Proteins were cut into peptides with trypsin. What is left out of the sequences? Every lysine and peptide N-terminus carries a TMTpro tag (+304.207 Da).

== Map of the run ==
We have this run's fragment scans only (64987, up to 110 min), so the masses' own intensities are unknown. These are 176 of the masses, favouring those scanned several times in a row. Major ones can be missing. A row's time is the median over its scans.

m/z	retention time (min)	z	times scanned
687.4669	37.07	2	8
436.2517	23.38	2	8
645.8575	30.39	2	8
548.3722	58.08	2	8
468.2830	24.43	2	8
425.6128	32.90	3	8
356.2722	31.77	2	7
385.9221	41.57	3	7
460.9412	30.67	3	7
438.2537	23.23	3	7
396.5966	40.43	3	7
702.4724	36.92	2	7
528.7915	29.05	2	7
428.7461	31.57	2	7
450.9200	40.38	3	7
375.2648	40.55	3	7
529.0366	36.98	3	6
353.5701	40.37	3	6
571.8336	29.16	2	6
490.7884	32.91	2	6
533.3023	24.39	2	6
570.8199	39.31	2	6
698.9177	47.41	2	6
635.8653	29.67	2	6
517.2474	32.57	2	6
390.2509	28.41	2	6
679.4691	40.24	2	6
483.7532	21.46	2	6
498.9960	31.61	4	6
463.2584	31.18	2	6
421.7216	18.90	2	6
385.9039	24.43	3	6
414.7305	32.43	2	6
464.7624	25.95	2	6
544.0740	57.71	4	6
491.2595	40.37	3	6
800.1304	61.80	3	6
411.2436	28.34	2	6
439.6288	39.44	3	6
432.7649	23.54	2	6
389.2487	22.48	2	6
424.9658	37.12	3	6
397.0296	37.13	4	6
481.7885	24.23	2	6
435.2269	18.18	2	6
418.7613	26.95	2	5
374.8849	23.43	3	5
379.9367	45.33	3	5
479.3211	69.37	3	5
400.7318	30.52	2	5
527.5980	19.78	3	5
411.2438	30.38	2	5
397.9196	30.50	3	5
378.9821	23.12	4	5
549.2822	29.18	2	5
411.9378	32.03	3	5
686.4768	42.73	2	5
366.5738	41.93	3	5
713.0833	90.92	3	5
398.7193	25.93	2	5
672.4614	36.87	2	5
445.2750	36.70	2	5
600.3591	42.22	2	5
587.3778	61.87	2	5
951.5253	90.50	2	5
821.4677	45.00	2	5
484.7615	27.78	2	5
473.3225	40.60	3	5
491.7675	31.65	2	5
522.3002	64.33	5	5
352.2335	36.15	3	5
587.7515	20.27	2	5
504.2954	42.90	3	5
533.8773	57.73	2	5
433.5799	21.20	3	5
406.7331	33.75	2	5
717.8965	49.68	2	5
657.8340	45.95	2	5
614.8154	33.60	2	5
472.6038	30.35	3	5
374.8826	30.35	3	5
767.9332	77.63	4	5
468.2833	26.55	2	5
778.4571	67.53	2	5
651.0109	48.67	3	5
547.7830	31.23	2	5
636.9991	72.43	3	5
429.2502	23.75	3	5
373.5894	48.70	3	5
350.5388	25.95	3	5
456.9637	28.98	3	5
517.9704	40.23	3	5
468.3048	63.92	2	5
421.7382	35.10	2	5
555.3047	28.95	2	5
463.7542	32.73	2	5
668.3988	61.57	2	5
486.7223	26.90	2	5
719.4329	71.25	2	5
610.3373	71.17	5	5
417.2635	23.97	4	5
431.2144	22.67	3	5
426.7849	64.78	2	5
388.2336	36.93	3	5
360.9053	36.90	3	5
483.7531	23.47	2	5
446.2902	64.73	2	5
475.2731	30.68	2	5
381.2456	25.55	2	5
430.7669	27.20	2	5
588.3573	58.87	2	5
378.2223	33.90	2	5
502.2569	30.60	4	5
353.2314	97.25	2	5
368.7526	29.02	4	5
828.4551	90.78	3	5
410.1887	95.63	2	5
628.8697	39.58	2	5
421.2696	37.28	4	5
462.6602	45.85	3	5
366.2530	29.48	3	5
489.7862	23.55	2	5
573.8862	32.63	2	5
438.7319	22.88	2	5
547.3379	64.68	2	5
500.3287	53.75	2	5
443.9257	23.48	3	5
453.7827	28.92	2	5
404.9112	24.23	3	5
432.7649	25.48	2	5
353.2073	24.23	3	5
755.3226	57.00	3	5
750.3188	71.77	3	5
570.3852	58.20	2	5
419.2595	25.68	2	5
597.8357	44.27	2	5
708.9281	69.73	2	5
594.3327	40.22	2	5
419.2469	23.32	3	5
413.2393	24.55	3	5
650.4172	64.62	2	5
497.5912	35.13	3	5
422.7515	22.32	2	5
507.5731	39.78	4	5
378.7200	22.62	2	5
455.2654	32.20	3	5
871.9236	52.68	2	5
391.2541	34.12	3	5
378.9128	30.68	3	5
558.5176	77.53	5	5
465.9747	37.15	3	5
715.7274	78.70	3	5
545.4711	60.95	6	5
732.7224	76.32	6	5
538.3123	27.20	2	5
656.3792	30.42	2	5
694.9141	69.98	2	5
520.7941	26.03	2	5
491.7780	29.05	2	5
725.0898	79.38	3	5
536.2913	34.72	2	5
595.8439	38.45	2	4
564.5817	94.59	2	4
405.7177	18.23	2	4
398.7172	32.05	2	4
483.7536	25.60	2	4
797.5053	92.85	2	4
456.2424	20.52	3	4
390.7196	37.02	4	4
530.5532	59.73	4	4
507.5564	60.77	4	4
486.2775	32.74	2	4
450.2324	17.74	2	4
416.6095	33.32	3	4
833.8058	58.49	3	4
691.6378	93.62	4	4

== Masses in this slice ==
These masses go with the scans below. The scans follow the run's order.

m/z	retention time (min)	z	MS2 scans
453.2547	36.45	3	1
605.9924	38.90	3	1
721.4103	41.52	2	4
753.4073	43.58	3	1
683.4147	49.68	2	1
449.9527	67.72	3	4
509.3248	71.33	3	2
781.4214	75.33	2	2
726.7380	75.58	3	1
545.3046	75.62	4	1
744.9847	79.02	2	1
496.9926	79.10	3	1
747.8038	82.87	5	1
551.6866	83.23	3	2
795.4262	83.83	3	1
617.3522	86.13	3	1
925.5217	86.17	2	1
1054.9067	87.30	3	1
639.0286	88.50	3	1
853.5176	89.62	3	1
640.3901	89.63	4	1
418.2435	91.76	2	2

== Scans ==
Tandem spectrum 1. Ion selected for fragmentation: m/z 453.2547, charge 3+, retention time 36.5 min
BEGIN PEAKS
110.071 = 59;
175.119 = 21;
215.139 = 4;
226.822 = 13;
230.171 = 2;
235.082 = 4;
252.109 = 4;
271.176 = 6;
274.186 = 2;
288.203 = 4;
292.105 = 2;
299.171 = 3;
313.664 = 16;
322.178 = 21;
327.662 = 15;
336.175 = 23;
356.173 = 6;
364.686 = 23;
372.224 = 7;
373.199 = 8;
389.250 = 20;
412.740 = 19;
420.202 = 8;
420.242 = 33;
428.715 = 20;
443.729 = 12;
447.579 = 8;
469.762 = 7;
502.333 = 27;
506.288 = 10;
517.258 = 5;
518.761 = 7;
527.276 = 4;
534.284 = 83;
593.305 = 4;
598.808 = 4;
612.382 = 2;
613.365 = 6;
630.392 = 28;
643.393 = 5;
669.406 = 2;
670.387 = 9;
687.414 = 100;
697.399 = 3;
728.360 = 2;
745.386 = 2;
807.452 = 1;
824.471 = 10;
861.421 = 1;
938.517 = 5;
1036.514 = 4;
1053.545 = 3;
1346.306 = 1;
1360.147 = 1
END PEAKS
Likeliest peptide: N[Deamidated]NHGQITIR, probability 99%
Assigned peaks: 175.12 [y1], 288.20 [y2], 389.25 [y3], 502.33 [y4], 630.39 [y5], 687.41 [y6], 824.47 [y7], 412.74 [y7++], 938.52 [y8], 469.76 [y8++], 420.24 [b1], 534.28 [b2], 336.18 [b3++], 728.36 [b4], 364.69 [b4++], 428.72 [b5++], 271.18 [y2-NH3], 372.22 [y3-NH3], 612.38 [y5-H2O], 613.37 [y5-NH3], 669.41 [y6-H2O], 670.39 [y6-NH3], 807.45 [y7-NH3], 517.26 [b2-NH3], 327.66 [b3-NH3++], 356.17 [b4-NH3++], 420.20 [b5-NH3++], 506.29 [a2], 447.58 [prec-NH3+++], 215.14 [internal IT], 252.11 [internal NH], 299.17 [internal GQI], 110.07 [imm(H)]

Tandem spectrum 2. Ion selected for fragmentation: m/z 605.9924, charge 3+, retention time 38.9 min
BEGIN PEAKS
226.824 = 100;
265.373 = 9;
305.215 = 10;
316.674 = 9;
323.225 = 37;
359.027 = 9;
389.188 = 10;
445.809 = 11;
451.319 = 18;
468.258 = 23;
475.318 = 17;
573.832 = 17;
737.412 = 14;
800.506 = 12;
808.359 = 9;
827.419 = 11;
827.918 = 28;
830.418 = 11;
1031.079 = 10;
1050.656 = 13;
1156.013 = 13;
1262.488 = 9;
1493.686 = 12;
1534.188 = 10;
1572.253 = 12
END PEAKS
Likeliest peptide: not identified

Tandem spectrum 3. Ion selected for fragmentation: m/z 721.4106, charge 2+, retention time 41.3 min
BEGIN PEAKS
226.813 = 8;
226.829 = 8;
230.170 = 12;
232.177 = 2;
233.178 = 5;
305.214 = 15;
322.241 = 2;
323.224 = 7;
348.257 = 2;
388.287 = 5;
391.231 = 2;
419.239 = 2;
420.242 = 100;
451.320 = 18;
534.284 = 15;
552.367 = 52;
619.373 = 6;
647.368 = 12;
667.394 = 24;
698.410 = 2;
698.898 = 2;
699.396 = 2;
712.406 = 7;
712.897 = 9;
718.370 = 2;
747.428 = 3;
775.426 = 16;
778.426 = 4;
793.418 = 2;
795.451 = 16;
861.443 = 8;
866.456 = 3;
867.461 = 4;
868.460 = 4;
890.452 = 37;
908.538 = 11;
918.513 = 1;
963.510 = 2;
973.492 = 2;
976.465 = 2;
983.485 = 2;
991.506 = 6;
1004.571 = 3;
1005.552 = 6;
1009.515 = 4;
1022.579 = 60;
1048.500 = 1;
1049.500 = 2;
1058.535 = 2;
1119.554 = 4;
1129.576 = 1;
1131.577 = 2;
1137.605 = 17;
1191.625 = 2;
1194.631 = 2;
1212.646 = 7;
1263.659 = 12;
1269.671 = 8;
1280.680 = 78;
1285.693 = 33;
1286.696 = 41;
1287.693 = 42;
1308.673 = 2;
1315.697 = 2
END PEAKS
Likeliest peptide: N[Deamidated]NLQDTK, probability 99%
Assigned peaks: 451.32 [y1], 552.37 [y2], 667.39 [y3], 795.45 [y4], 908.54 [y5], 1022.58 [y6], 420.24 [b1], 534.28 [b2], 647.37 [b3], 775.43 [b4], 890.45 [b5], 991.51 [b6], 778.43 [y4-NH3], 1004.57 [y6-H2O], 1005.55 [y6-NH3], 973.49 [b6-H2O], 619.37 [a3], 747.43 [a4], 963.51 [a6], 712.41 [prec-H2O++], 712.90 [prec-NH3++], 305.21 [tag ion]

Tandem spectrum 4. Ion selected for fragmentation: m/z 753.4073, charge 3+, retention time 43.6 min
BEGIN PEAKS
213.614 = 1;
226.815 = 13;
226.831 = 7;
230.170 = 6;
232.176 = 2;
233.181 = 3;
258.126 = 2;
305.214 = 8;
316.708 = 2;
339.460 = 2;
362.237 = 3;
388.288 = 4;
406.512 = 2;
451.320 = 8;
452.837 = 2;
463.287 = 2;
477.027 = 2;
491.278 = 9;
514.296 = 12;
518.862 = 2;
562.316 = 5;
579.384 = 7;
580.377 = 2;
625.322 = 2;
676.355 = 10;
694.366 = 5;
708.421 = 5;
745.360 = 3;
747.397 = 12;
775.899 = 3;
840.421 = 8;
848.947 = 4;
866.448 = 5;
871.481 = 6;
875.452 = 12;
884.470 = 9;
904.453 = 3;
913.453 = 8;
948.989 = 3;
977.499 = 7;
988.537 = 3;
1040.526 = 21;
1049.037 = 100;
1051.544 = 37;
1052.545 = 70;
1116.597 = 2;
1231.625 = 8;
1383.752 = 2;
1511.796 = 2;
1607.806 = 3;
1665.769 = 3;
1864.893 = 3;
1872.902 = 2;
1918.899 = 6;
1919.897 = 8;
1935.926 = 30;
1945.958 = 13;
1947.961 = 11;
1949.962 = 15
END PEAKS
Likeliest peptide: GEANAQLQDRYEQK, probability 99%
Assigned peaks: 451.32 [y1], 579.38 [y2], 708.42 [y3], 871.48 [y4], 514.30 [y5++], 1383.75 [y8], 848.95 [y11++], 884.47 [y12++], 948.99 [y13++], 362.24 [b1], 491.28 [b2], 562.32 [b3], 676.36 [b4], 747.40 [b5], 875.45 [b6], 988.54 [b7], 1116.60 [b8], 1231.63 [b9], 694.37 [b10++], 775.90 [b11++], 840.42 [b12++], 904.45 [b13++], 463.29 [a2], 305.21 [tag ion]

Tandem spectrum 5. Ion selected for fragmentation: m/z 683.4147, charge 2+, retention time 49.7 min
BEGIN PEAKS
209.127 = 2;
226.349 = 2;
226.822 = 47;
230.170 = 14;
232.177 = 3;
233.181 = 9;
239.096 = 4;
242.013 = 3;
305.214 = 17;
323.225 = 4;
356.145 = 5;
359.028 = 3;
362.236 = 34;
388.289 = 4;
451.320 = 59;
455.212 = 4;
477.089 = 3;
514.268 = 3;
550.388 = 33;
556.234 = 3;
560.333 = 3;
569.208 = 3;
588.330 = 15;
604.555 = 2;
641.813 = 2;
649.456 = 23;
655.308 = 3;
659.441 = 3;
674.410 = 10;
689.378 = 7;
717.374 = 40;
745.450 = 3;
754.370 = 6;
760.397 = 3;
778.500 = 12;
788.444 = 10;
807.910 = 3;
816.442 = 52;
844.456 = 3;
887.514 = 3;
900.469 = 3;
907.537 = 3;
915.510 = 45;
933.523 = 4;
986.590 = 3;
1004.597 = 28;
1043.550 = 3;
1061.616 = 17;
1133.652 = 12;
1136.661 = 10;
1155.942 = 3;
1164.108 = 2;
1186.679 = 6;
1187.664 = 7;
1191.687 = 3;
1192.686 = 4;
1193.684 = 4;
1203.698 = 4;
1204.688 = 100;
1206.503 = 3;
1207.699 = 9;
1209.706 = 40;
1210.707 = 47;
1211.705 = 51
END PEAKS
Likeliest peptide: GPEEVVK, probability 99%
Assigned peaks: 451.32 [y1], 550.39 [y2], 649.46 [y3], 778.50 [y4], 907.54 [y5], 1004.60 [y6], 362.24 [b1], 588.33 [b3], 717.37 [b4], 816.44 [b5], 915.51 [b6], 986.59 [y6-H2O], 560.33 [a3], 689.38 [a4], 788.44 [a5], 887.51 [a6], 674.41 [prec-H2O++], 356.15 [internal PEE], 455.21 [internal PEEV], 305.21 [tag ion]

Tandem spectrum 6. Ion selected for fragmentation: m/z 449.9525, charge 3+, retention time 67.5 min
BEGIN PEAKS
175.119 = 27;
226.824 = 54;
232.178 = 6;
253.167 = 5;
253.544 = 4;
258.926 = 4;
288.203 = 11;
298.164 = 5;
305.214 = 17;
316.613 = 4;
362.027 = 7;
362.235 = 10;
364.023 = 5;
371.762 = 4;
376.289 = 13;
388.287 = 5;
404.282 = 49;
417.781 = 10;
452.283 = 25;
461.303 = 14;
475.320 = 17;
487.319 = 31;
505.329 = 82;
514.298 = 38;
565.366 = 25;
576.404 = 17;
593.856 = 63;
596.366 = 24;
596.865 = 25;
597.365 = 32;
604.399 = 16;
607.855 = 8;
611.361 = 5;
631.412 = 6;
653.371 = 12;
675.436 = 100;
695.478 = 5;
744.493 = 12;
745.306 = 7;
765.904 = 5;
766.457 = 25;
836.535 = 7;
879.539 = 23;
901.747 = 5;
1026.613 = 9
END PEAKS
Likeliest peptide: unassigned

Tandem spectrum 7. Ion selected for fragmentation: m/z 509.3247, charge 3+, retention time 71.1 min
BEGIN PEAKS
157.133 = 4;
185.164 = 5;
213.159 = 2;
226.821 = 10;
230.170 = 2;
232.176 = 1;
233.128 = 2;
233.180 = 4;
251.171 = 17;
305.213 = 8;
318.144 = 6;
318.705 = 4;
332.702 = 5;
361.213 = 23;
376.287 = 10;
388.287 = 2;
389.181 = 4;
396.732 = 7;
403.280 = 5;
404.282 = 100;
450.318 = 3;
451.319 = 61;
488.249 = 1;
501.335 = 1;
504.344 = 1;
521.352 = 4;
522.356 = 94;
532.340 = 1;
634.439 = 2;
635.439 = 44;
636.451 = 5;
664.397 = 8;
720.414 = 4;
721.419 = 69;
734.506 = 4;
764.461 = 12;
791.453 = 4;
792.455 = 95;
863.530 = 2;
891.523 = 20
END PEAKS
Likeliest peptide: VPYGAVLAK, probability 99%
Assigned peaks: 451.32 [y1], 522.36 [y2], 635.44 [y3], 734.51 [y4], 403.28 [y5++], 404.28 [b1], 501.34 [b2], 664.40 [b3], 721.42 [b4], 792.46 [b5], 891.52 [b6], 504.34 [y2-H2O], 376.29 [a1], 764.46 [a5], 863.53 [a6], 185.16 [internal VL-CO], 213.16 [internal VL], 318.14 [internal PYG], 389.18 [internal PYGA], 488.25 [internal PYGAV], 305.21 [tag ion]

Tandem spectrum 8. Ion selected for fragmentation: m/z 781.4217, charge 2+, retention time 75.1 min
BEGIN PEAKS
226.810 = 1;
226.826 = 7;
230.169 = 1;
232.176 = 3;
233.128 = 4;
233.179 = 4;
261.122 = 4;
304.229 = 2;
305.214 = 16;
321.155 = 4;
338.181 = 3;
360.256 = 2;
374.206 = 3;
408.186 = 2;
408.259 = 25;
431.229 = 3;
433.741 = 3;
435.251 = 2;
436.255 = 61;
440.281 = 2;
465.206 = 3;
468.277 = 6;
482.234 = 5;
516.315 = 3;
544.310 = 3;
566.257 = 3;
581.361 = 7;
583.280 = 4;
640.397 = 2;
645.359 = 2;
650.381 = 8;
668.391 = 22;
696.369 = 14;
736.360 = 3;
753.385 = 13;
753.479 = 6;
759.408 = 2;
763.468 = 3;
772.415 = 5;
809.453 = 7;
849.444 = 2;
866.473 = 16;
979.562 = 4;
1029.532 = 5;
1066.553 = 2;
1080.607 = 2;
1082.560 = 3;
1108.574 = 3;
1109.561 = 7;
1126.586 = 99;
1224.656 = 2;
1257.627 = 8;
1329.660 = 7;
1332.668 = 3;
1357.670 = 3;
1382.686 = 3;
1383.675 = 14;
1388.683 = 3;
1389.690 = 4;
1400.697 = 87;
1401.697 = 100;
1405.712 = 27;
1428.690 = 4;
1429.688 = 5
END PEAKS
Likeliest peptide: MPYIGLTGSYR, probability 99%
Assigned peaks: 338.18 [y2], 482.23 [y4], 583.28 [y5], 753.39 [y7], 433.74 [y8++], 1029.53 [y9], 1126.59 [y10], 436.26 [b1], 696.37 [b3], 809.45 [b4], 866.47 [b5], 979.56 [b6], 1080.61 [b7], 1224.66 [b9], 321.16 [y2-NH3], 408.19 [y3-NH3], 465.21 [y4-NH3], 566.26 [y5-NH3], 736.36 [y7-NH3], 849.44 [y8-NH3], 1108.57 [y10-H2O], 1109.56 [y10-NH3], 408.26 [a1], 772.42 [prec-H2O++], 233.13 [internal PY-CO], 261.12 [internal PY], 374.21 [internal PYI], 431.23 [internal PYIG], 544.31 [internal PYIGL], 645.36 [internal PYIGLT], 305.21 [tag ion]

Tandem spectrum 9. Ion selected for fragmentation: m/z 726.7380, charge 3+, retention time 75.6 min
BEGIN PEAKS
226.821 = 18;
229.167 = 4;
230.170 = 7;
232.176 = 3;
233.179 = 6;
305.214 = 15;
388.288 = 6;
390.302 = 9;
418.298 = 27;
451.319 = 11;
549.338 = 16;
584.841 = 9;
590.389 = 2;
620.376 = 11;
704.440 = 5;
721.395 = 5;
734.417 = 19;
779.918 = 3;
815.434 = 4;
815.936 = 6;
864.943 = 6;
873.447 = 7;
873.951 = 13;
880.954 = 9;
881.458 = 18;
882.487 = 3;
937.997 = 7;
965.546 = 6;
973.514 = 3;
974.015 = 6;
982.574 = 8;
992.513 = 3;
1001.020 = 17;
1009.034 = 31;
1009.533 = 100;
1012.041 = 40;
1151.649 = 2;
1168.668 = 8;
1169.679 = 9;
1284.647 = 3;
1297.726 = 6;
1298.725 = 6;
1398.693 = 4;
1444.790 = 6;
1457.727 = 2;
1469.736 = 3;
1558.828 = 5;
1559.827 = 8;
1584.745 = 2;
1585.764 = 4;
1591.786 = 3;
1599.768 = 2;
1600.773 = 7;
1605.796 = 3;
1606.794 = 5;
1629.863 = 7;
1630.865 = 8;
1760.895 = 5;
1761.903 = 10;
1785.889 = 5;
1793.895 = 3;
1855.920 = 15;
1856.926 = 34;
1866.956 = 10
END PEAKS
Likeliest peptide: LMANFESVNFNRK, probability 99%
Assigned peaks: 451.32 [y1], 982.57 [y5], 1168.67 [y7], 584.84 [y7++], 1297.73 [y8], 1444.79 [y9], 1558.83 [y10], 779.92 [y10++], 1629.86 [y11], 815.43 [y11++], 1760.90 [y12], 880.95 [y12++], 418.30 [b1], 549.34 [b2], 620.38 [b3], 734.42 [b4], 1457.73 [b10], 590.39 [y2-NH3], 704.44 [y3-NH3], 965.55 [y5-NH3], 1151.65 [y7-NH3], 992.51 [b6-H2O], 390.30 [a1], 305.21 [tag ion], 815.94 [y11++ iso1], 881.46 [y12++ iso1], 1169.68 [y7 iso1], 1298.73 [y8 iso1], 1559.83 [y10 iso1], 1630.87 [y11 iso1], 1761.90 [y12 iso1]

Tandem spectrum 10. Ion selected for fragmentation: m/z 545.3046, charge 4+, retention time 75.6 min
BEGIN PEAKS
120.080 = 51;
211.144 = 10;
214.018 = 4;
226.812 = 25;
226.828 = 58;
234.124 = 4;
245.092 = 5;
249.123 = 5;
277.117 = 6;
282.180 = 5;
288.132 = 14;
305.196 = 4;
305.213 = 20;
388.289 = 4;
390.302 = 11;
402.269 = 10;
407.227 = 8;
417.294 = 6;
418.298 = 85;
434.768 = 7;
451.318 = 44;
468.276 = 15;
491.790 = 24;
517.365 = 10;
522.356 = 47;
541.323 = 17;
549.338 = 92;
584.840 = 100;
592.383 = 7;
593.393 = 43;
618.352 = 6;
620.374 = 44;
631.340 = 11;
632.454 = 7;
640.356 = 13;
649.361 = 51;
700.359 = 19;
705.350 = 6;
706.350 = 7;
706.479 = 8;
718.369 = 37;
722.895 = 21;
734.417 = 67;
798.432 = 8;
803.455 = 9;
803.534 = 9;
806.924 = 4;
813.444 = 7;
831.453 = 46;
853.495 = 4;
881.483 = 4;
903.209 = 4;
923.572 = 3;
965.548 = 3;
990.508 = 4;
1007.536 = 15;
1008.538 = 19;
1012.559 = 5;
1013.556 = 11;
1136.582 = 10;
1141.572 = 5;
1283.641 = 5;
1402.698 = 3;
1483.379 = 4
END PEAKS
The same neutral mass as scan 9, at another charge and at about the same time. Shared peaks include scan 9's b1, b2, b3, b4, y1 and y7++.
Likeliest peptide: LMANFESVNFNRK, probability 99%
Assigned peaks: 451.32 [y1], 434.77 [y4++], 491.79 [y5++], 541.32 [y6++], 584.84 [y7++], 649.36 [y8++], 722.90 [y9++], 418.30 [b1], 549.34 [b2], 620.37 [b3], 734.42 [b4], 881.48 [b5], 965.55 [y5-NH3], 640.36 [y8-H2O++], 806.92 [y11-NH3++], 390.30 [a1], 592.38 [a3], 853.50 [a5], 249.12 [internal FE-CO], 277.12 [internal FE], 120.08 [imm(F)], 305.21 [tag ion]

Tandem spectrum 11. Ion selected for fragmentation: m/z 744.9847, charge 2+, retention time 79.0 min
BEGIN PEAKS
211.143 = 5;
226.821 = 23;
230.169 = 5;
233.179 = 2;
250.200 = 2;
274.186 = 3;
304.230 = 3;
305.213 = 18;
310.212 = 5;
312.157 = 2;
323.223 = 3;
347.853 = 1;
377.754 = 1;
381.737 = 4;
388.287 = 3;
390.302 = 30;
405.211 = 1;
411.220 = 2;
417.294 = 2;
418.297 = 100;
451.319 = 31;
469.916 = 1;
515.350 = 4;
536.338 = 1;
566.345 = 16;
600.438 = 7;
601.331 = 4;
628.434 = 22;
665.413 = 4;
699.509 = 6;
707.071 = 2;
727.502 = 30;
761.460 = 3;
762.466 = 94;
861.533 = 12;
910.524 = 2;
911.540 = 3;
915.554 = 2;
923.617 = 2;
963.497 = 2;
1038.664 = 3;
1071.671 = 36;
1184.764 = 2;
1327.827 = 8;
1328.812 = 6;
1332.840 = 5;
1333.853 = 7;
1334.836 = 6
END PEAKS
Likeliest peptide: LPLVPVDK, probability 99%
Assigned peaks: 451.32 [y1], 566.35 [y2], 665.41 [y3], 762.47 [y4], 381.74 [y4++], 861.53 [y5], 1071.67 [y7], 536.34 [y7++], 418.30 [b1], 515.35 [b2], 628.43 [b3], 727.50 [b4], 923.62 [b6], 390.30 [a1], 600.44 [a3], 699.51 [a4], 211.14 [internal PL], 310.21 [internal PLV], 312.16 [internal PVD], 411.22 [internal VPVD], 305.21 [tag ion]

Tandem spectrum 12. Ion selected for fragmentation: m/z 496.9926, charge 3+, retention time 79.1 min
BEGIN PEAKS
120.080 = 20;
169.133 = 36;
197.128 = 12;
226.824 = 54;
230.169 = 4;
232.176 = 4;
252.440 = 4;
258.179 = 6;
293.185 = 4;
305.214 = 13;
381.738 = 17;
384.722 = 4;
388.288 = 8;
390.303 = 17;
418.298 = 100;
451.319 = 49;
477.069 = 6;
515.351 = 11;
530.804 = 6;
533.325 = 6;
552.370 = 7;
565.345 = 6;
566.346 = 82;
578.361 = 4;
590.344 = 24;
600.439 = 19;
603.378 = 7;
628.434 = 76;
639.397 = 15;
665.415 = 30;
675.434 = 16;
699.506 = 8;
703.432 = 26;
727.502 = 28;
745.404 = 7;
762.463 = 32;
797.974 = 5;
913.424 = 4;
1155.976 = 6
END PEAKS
Same neutral mass as scan 11, in a different charge state and at about the same time. Shared peaks include that scan's b2, b3, b4, y1, y2, y3, y4 and y4++.
Likeliest peptide: LPLVPVDK, probability 99%
Assigned peaks: 451.32 [y1], 566.35 [y2], 665.42 [y3], 762.46 [y4], 381.74 [y4++], 418.30 [b1], 515.35 [b2], 628.43 [b3], 727.50 [b4], 390.30 [a1], 600.44 [a3], 699.51 [a4], 169.13 [internal VP-CO], 197.13 [internal VP], 305.21 [tag ion]

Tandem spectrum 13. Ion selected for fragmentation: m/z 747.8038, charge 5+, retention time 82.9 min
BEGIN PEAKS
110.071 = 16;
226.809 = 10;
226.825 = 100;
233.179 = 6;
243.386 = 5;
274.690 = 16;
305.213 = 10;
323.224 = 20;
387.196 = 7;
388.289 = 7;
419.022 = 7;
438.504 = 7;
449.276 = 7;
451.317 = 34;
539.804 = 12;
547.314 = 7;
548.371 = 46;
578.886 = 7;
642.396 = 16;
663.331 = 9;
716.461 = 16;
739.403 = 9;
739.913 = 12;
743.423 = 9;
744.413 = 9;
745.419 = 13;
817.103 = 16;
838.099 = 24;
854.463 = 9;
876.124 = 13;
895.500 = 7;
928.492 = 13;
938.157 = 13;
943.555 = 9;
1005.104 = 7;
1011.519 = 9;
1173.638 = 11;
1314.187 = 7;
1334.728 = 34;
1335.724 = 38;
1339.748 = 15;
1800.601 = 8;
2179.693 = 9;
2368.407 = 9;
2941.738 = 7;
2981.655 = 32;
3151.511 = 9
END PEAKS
Likeliest peptide: no reliable match

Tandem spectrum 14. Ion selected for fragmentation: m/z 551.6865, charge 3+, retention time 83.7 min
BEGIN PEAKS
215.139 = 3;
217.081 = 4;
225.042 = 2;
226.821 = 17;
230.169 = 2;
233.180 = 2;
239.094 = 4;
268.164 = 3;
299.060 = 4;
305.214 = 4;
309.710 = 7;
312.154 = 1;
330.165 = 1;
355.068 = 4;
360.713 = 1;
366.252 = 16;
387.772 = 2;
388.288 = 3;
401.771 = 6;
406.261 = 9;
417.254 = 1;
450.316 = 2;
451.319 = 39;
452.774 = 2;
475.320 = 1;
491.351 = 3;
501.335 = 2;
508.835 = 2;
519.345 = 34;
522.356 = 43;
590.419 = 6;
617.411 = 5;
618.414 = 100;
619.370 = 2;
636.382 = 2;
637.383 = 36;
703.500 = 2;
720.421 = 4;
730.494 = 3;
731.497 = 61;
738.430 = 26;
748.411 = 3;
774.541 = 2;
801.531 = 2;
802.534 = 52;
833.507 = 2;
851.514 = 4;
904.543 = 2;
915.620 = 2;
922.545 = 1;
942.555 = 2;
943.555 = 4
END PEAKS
Likeliest peptide: TLVLALTDAK, probability 99%
Assigned peaks: 451.32 [y1], 522.36 [y2], 637.38 [y3], 738.43 [y4], 851.51 [y5], 922.55 [y6], 406.26 [b1], 519.35 [b2], 618.41 [b3], 731.50 [b4], 802.53 [b5], 915.62 [b6], 619.37 [y3-H2O], 720.42 [y4-H2O], 360.71 [y4-H2O++], 833.51 [y5-H2O], 417.25 [y5-H2O++], 904.54 [y6-H2O], 452.77 [y6-H2O++], 501.34 [b2-H2O], 491.35 [a2], 590.42 [a3], 703.50 [a4], 774.54 [a5], 215.14 [internal LT], 217.08 [internal TD], 312.15 [internal LTD-H2O], 330.17 [internal LTD], 305.21 [tag ion]

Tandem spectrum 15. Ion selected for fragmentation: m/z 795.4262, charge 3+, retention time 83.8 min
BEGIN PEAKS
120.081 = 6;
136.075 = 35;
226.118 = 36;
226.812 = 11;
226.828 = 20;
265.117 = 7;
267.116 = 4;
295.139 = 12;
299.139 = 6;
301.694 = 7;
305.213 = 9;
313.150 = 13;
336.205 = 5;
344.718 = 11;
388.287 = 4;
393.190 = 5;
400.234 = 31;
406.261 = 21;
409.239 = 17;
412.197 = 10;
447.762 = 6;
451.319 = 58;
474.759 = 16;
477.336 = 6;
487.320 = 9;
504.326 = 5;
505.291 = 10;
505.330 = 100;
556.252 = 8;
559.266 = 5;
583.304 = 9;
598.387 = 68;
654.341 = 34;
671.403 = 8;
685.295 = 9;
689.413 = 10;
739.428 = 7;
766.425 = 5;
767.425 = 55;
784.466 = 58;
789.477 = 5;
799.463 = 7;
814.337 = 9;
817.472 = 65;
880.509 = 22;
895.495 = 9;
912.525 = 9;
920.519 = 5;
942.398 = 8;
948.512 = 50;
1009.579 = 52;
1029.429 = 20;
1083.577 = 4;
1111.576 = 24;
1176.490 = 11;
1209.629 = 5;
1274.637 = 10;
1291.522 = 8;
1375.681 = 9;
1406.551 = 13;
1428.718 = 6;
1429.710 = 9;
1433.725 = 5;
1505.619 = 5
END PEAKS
Likeliest peptide: TVPSQMYYTPQWFK, probability 99%
Assigned peaks: 451.32 [y1], 598.39 [y2], 784.47 [y3], 912.53 [y4], 1009.58 [y5], 505.29 [y5++], 406.26 [b1], 505.33 [b2], 689.41 [b4], 817.47 [b5], 948.51 [b6], 1111.58 [b7], 1274.64 [b8], 1375.68 [b9], 895.50 [y4-NH3], 487.32 [b2-H2O], 671.40 [b4-H2O], 799.46 [b5-H2O], 477.34 [a2], 789.48 [a5], 920.52 [a6], 1083.58 [a7], 226.12 [internal PQ], 265.12 [internal YT], 295.14 [internal PSQ-H2O], 313.15 [internal PSQ], 412.20 [internal PQW], 559.27 [internal PQWF], 120.08 [imm(F)], 136.08 [imm(Y)], 305.21 [tag ion]
Further peaks fit a co-eluting peptide: YDAILVDDFSQEEYMSR/3 at m/z 795.71, with 393.19 [y3], 556.25 [y4], 583.30 [b2], 654.34 [b3], 685.30 [y5], 767.43 [b4], 814.34 [y6], 880.51 [b5], 942.40 [y7], 1029.43 [y8], 1176.49 [y9], 1209.63 [b8], 1291.52 [y10], 1406.55 [y11], 1505.62 [y12]

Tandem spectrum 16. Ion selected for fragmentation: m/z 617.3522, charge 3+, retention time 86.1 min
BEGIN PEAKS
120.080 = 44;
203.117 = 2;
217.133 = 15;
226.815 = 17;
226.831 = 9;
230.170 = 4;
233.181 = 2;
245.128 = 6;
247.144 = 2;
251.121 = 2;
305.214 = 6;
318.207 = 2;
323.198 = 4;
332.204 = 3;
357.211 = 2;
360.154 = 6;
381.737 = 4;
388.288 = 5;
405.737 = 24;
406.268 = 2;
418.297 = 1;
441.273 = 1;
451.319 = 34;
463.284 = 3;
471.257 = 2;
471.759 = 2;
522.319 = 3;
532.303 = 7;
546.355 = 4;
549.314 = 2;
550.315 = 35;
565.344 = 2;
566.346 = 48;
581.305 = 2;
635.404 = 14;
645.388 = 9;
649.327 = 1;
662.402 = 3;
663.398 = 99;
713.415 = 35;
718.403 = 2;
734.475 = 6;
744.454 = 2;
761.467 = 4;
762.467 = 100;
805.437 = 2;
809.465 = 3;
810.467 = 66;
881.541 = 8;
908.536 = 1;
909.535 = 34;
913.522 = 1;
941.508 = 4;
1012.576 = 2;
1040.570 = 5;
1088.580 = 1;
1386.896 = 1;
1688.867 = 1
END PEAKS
Likeliest peptide: TGSIVFMPFDK, probability 99%
Assigned peaks: 451.32 [y1], 566.35 [y2], 713.42 [y3], 357.21 [y3++], 810.47 [y4], 405.74 [y4++], 941.51 [y5], 471.26 [y5++], 1088.58 [y6], 463.28 [b2], 550.32 [b3], 663.40 [b4], 762.47 [b5], 909.54 [b6], 1040.57 [b7], 549.31 [y2-NH3], 532.30 [b3-H2O], 645.39 [b4-H2O], 744.45 [b5-H2O], 522.32 [a3], 635.40 [a4], 734.48 [a5], 881.54 [a6], 1012.58 [a7], 217.13 [internal PF-CO], 245.13 [internal PF], 247.14 [internal VF], 360.15 [internal PFD], 120.08 [imm(F)], 305.21 [tag ion], 471.76 [y5++ iso1]

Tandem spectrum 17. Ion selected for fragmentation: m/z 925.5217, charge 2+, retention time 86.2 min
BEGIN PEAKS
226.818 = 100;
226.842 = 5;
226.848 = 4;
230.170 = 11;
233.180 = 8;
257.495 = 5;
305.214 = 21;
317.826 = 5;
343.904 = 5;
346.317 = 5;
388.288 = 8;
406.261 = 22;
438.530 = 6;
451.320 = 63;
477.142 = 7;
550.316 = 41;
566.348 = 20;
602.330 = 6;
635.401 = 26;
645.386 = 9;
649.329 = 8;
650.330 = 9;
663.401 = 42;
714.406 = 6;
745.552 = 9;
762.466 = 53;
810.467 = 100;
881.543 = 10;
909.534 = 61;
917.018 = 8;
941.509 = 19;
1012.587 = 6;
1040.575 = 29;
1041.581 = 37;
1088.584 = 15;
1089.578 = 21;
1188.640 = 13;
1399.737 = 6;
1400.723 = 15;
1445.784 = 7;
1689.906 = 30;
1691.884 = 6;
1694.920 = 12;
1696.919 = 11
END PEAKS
Same neutral mass as scan 16, at another charge and at about the same time. Recurring here: that scan's b5, b6, b7, y1, y2, y4, y5 and y6.
Likeliest peptide: TGSIVFMPFDK, probability 99%
Assigned peaks: 451.32 [y1], 566.35 [y2], 810.47 [y4], 941.51 [y5], 1088.58 [y6], 406.26 [b1], 550.32 [b3], 663.40 [b4], 762.47 [b5], 909.53 [b6], 1040.58 [b7], 1399.74 [b10], 645.39 [b4-H2O], 635.40 [a4], 881.54 [a6], 1012.59 [a7], 917.02 [prec-NH3++], 305.21 [tag ion], 1041.58 [b7 iso1]

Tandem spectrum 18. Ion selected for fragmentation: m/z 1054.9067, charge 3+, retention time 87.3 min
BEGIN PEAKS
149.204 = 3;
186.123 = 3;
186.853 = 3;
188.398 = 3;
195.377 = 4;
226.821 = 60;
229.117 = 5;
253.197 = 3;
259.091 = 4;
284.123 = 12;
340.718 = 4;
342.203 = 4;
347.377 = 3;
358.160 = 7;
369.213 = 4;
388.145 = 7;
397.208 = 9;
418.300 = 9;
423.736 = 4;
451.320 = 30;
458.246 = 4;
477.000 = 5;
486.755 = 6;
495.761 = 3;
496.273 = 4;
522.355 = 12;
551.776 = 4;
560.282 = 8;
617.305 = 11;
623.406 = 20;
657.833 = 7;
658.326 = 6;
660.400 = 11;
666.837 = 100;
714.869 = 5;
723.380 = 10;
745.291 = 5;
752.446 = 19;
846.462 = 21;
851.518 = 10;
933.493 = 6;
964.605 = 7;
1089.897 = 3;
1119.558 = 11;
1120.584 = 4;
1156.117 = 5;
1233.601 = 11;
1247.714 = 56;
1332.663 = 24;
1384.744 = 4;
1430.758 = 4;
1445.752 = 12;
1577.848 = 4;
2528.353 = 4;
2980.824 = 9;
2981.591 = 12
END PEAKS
Likeliest peptide: INQGESGENVLVEEIPADLVETAK, probability 99%
Assigned peaks: 451.32 [y1], 522.36 [y2], 623.41 [y3], 752.45 [y4], 851.52 [y5], 964.61 [y6], 1247.71 [y9], 418.30 [b1], 660.40 [b3], 846.46 [b5], 933.49 [b6], 1119.56 [b8], 1233.60 [b9], 1332.66 [b10], 1445.75 [b11], 229.12 [internal VE], 259.09 [internal EE], 284.12 [internal PAD], 342.20 [internal LVE], 358.16 [internal VEE], 388.15 [internal SGEN], 397.21 [internal IPAD], 496.27 [internal PADLV]

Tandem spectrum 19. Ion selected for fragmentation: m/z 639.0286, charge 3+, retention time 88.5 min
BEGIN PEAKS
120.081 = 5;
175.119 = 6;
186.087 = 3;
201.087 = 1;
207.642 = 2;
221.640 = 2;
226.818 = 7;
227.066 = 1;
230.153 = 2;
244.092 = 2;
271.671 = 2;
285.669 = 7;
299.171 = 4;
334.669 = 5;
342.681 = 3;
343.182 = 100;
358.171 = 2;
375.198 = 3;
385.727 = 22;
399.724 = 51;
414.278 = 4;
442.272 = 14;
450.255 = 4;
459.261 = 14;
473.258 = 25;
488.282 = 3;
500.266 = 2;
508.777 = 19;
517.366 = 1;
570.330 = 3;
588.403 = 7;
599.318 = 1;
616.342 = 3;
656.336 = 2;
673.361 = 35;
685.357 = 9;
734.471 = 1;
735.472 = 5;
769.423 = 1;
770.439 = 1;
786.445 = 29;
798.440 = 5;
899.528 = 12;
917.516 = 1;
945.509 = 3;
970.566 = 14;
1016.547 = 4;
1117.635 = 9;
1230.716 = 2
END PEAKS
Likeliest peptide: HQDLFAILGQLAER, probability 99%
Assigned peaks: 175.12 [y1], 375.20 [y3], 488.28 [y4], 616.34 [y5], 673.36 [y6], 786.45 [y7], 899.53 [y8], 970.57 [y9], 1117.64 [y10], 1230.72 [y11], 442.27 [b1], 221.64 [b1++], 570.33 [b2], 285.67 [b2++], 685.36 [b3], 343.18 [b3++], 798.44 [b4], 399.72 [b4++], 945.51 [b5], 473.26 [b5++], 1016.55 [b6], 508.78 [b6++], 358.17 [y3-NH3], 599.32 [y5-NH3], 656.34 [y6-NH3], 769.42 [y7-NH3], 334.67 [b3-NH3++], 500.27 [b6-NH3++], 414.28 [a1], 917.52 [a5], 186.09 [internal GQ], 201.09 [internal AE], 244.09 [internal QD], 299.17 [internal LGQ], 120.08 [imm(F)]

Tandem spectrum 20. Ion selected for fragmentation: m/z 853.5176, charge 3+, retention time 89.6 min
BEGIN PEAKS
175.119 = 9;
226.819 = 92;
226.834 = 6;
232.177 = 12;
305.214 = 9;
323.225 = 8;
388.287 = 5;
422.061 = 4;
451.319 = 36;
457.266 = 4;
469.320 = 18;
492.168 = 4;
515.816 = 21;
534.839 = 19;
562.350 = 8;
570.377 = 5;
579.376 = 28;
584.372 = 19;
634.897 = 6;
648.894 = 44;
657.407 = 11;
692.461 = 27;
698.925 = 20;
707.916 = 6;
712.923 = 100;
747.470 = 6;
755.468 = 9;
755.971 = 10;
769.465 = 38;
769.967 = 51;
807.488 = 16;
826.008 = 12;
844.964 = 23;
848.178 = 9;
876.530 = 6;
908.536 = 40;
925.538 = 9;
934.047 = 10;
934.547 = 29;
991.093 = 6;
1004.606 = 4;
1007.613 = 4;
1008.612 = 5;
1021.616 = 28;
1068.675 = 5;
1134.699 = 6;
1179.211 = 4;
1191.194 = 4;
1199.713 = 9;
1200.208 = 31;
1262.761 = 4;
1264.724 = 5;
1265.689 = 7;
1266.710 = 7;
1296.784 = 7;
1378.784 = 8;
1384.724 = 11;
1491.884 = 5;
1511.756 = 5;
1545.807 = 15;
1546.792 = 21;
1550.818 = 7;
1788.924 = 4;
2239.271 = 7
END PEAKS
Likeliest peptide: SKLMVEQILTDLQK, probability 99%
Assigned peaks: 451.32 [y1], 579.38 [y2], 692.46 [y3], 807.49 [y4], 908.54 [y5], 1021.62 [y6], 1134.70 [y7], 1262.76 [y8], 469.32 [b3++], 1068.68 [b4], 534.84 [b4++], 584.37 [b5++], 1296.78 [b6], 648.89 [b6++], 712.92 [b7++], 769.47 [b8++], 826.01 [b9++], 876.53 [b10++], 934.05 [b11++], 562.35 [y2-NH3], 925.54 [b11-NH3++], 305.21 [tag ion], 769.97 [b8++ iso1]

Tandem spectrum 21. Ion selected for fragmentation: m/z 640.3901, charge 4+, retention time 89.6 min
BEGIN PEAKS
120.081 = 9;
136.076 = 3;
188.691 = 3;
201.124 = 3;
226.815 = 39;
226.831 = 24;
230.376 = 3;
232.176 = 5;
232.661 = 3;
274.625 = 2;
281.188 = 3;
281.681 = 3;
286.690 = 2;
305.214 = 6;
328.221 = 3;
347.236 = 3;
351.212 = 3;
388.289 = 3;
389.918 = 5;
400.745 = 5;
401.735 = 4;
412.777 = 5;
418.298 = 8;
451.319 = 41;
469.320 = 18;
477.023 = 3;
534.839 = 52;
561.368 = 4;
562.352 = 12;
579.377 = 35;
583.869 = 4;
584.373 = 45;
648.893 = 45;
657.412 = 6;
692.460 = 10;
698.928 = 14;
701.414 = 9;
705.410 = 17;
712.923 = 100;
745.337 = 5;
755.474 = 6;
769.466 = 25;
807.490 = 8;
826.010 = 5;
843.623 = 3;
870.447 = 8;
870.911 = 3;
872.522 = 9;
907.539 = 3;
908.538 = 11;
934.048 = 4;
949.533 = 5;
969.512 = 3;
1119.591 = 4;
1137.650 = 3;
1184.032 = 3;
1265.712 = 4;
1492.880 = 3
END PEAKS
Same neutral mass as scan 20, in a different charge state and at about the same time. Shared peaks include that scan's b8++, b9++, b11++, y1, y2, y3, y4 and y5.
Likeliest peptide: SKLMVEQILTDLQK, probability 99%
Assigned peaks: 451.32 [y1], 579.38 [y2], 692.46 [y3], 807.49 [y4], 908.54 [y5], 412.78 [b2++], 469.32 [b3++], 534.84 [b4++], 584.37 [b5++], 648.89 [b6++], 712.92 [b7++], 769.47 [b8++], 826.01 [b9++], 934.05 [b11++], 561.37 [y2-H2O], 562.35 [y2-NH3], 281.68 [y2-NH3++], 328.22 [internal ILT], 305.21 [tag ion]

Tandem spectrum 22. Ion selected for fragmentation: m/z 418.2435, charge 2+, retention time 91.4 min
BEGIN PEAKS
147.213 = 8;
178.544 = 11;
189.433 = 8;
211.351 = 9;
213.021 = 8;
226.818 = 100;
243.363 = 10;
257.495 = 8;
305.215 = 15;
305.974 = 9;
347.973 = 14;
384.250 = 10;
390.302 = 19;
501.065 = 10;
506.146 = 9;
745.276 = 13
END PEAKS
Likeliest peptide: no reliable match

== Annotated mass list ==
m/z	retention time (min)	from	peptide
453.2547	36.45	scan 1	N[Deamidated]NHGQITIR
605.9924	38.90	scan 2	unassigned
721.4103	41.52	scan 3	N[Deamidated]NLQDTK
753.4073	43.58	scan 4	GEANAQLQDRYEQK
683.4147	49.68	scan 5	GPEEVVK
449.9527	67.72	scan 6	unassigned
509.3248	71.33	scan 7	VPYGAVLAK
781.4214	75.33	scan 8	MPYIGLTGSYR
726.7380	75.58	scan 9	LMANFESVNFNRK
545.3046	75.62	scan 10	LMANFESVNFNRK
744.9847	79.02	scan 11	LPLVPVDK
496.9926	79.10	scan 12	LPLVPVDK
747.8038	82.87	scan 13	unassigned
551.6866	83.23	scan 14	TLVLALTDAK
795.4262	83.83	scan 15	TVPSQMYYTPQWFK
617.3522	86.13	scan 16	TGSIVFMPFDK
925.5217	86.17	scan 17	TGSIVFMPFDK
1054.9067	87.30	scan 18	INQGESGENVLVEEIPADLVETAK
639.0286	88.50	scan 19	HQDLFAILGQLAER
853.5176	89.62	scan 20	SKLMVEQILTDLQK
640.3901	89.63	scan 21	SKLMVEQILTDLQK
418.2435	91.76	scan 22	unassigned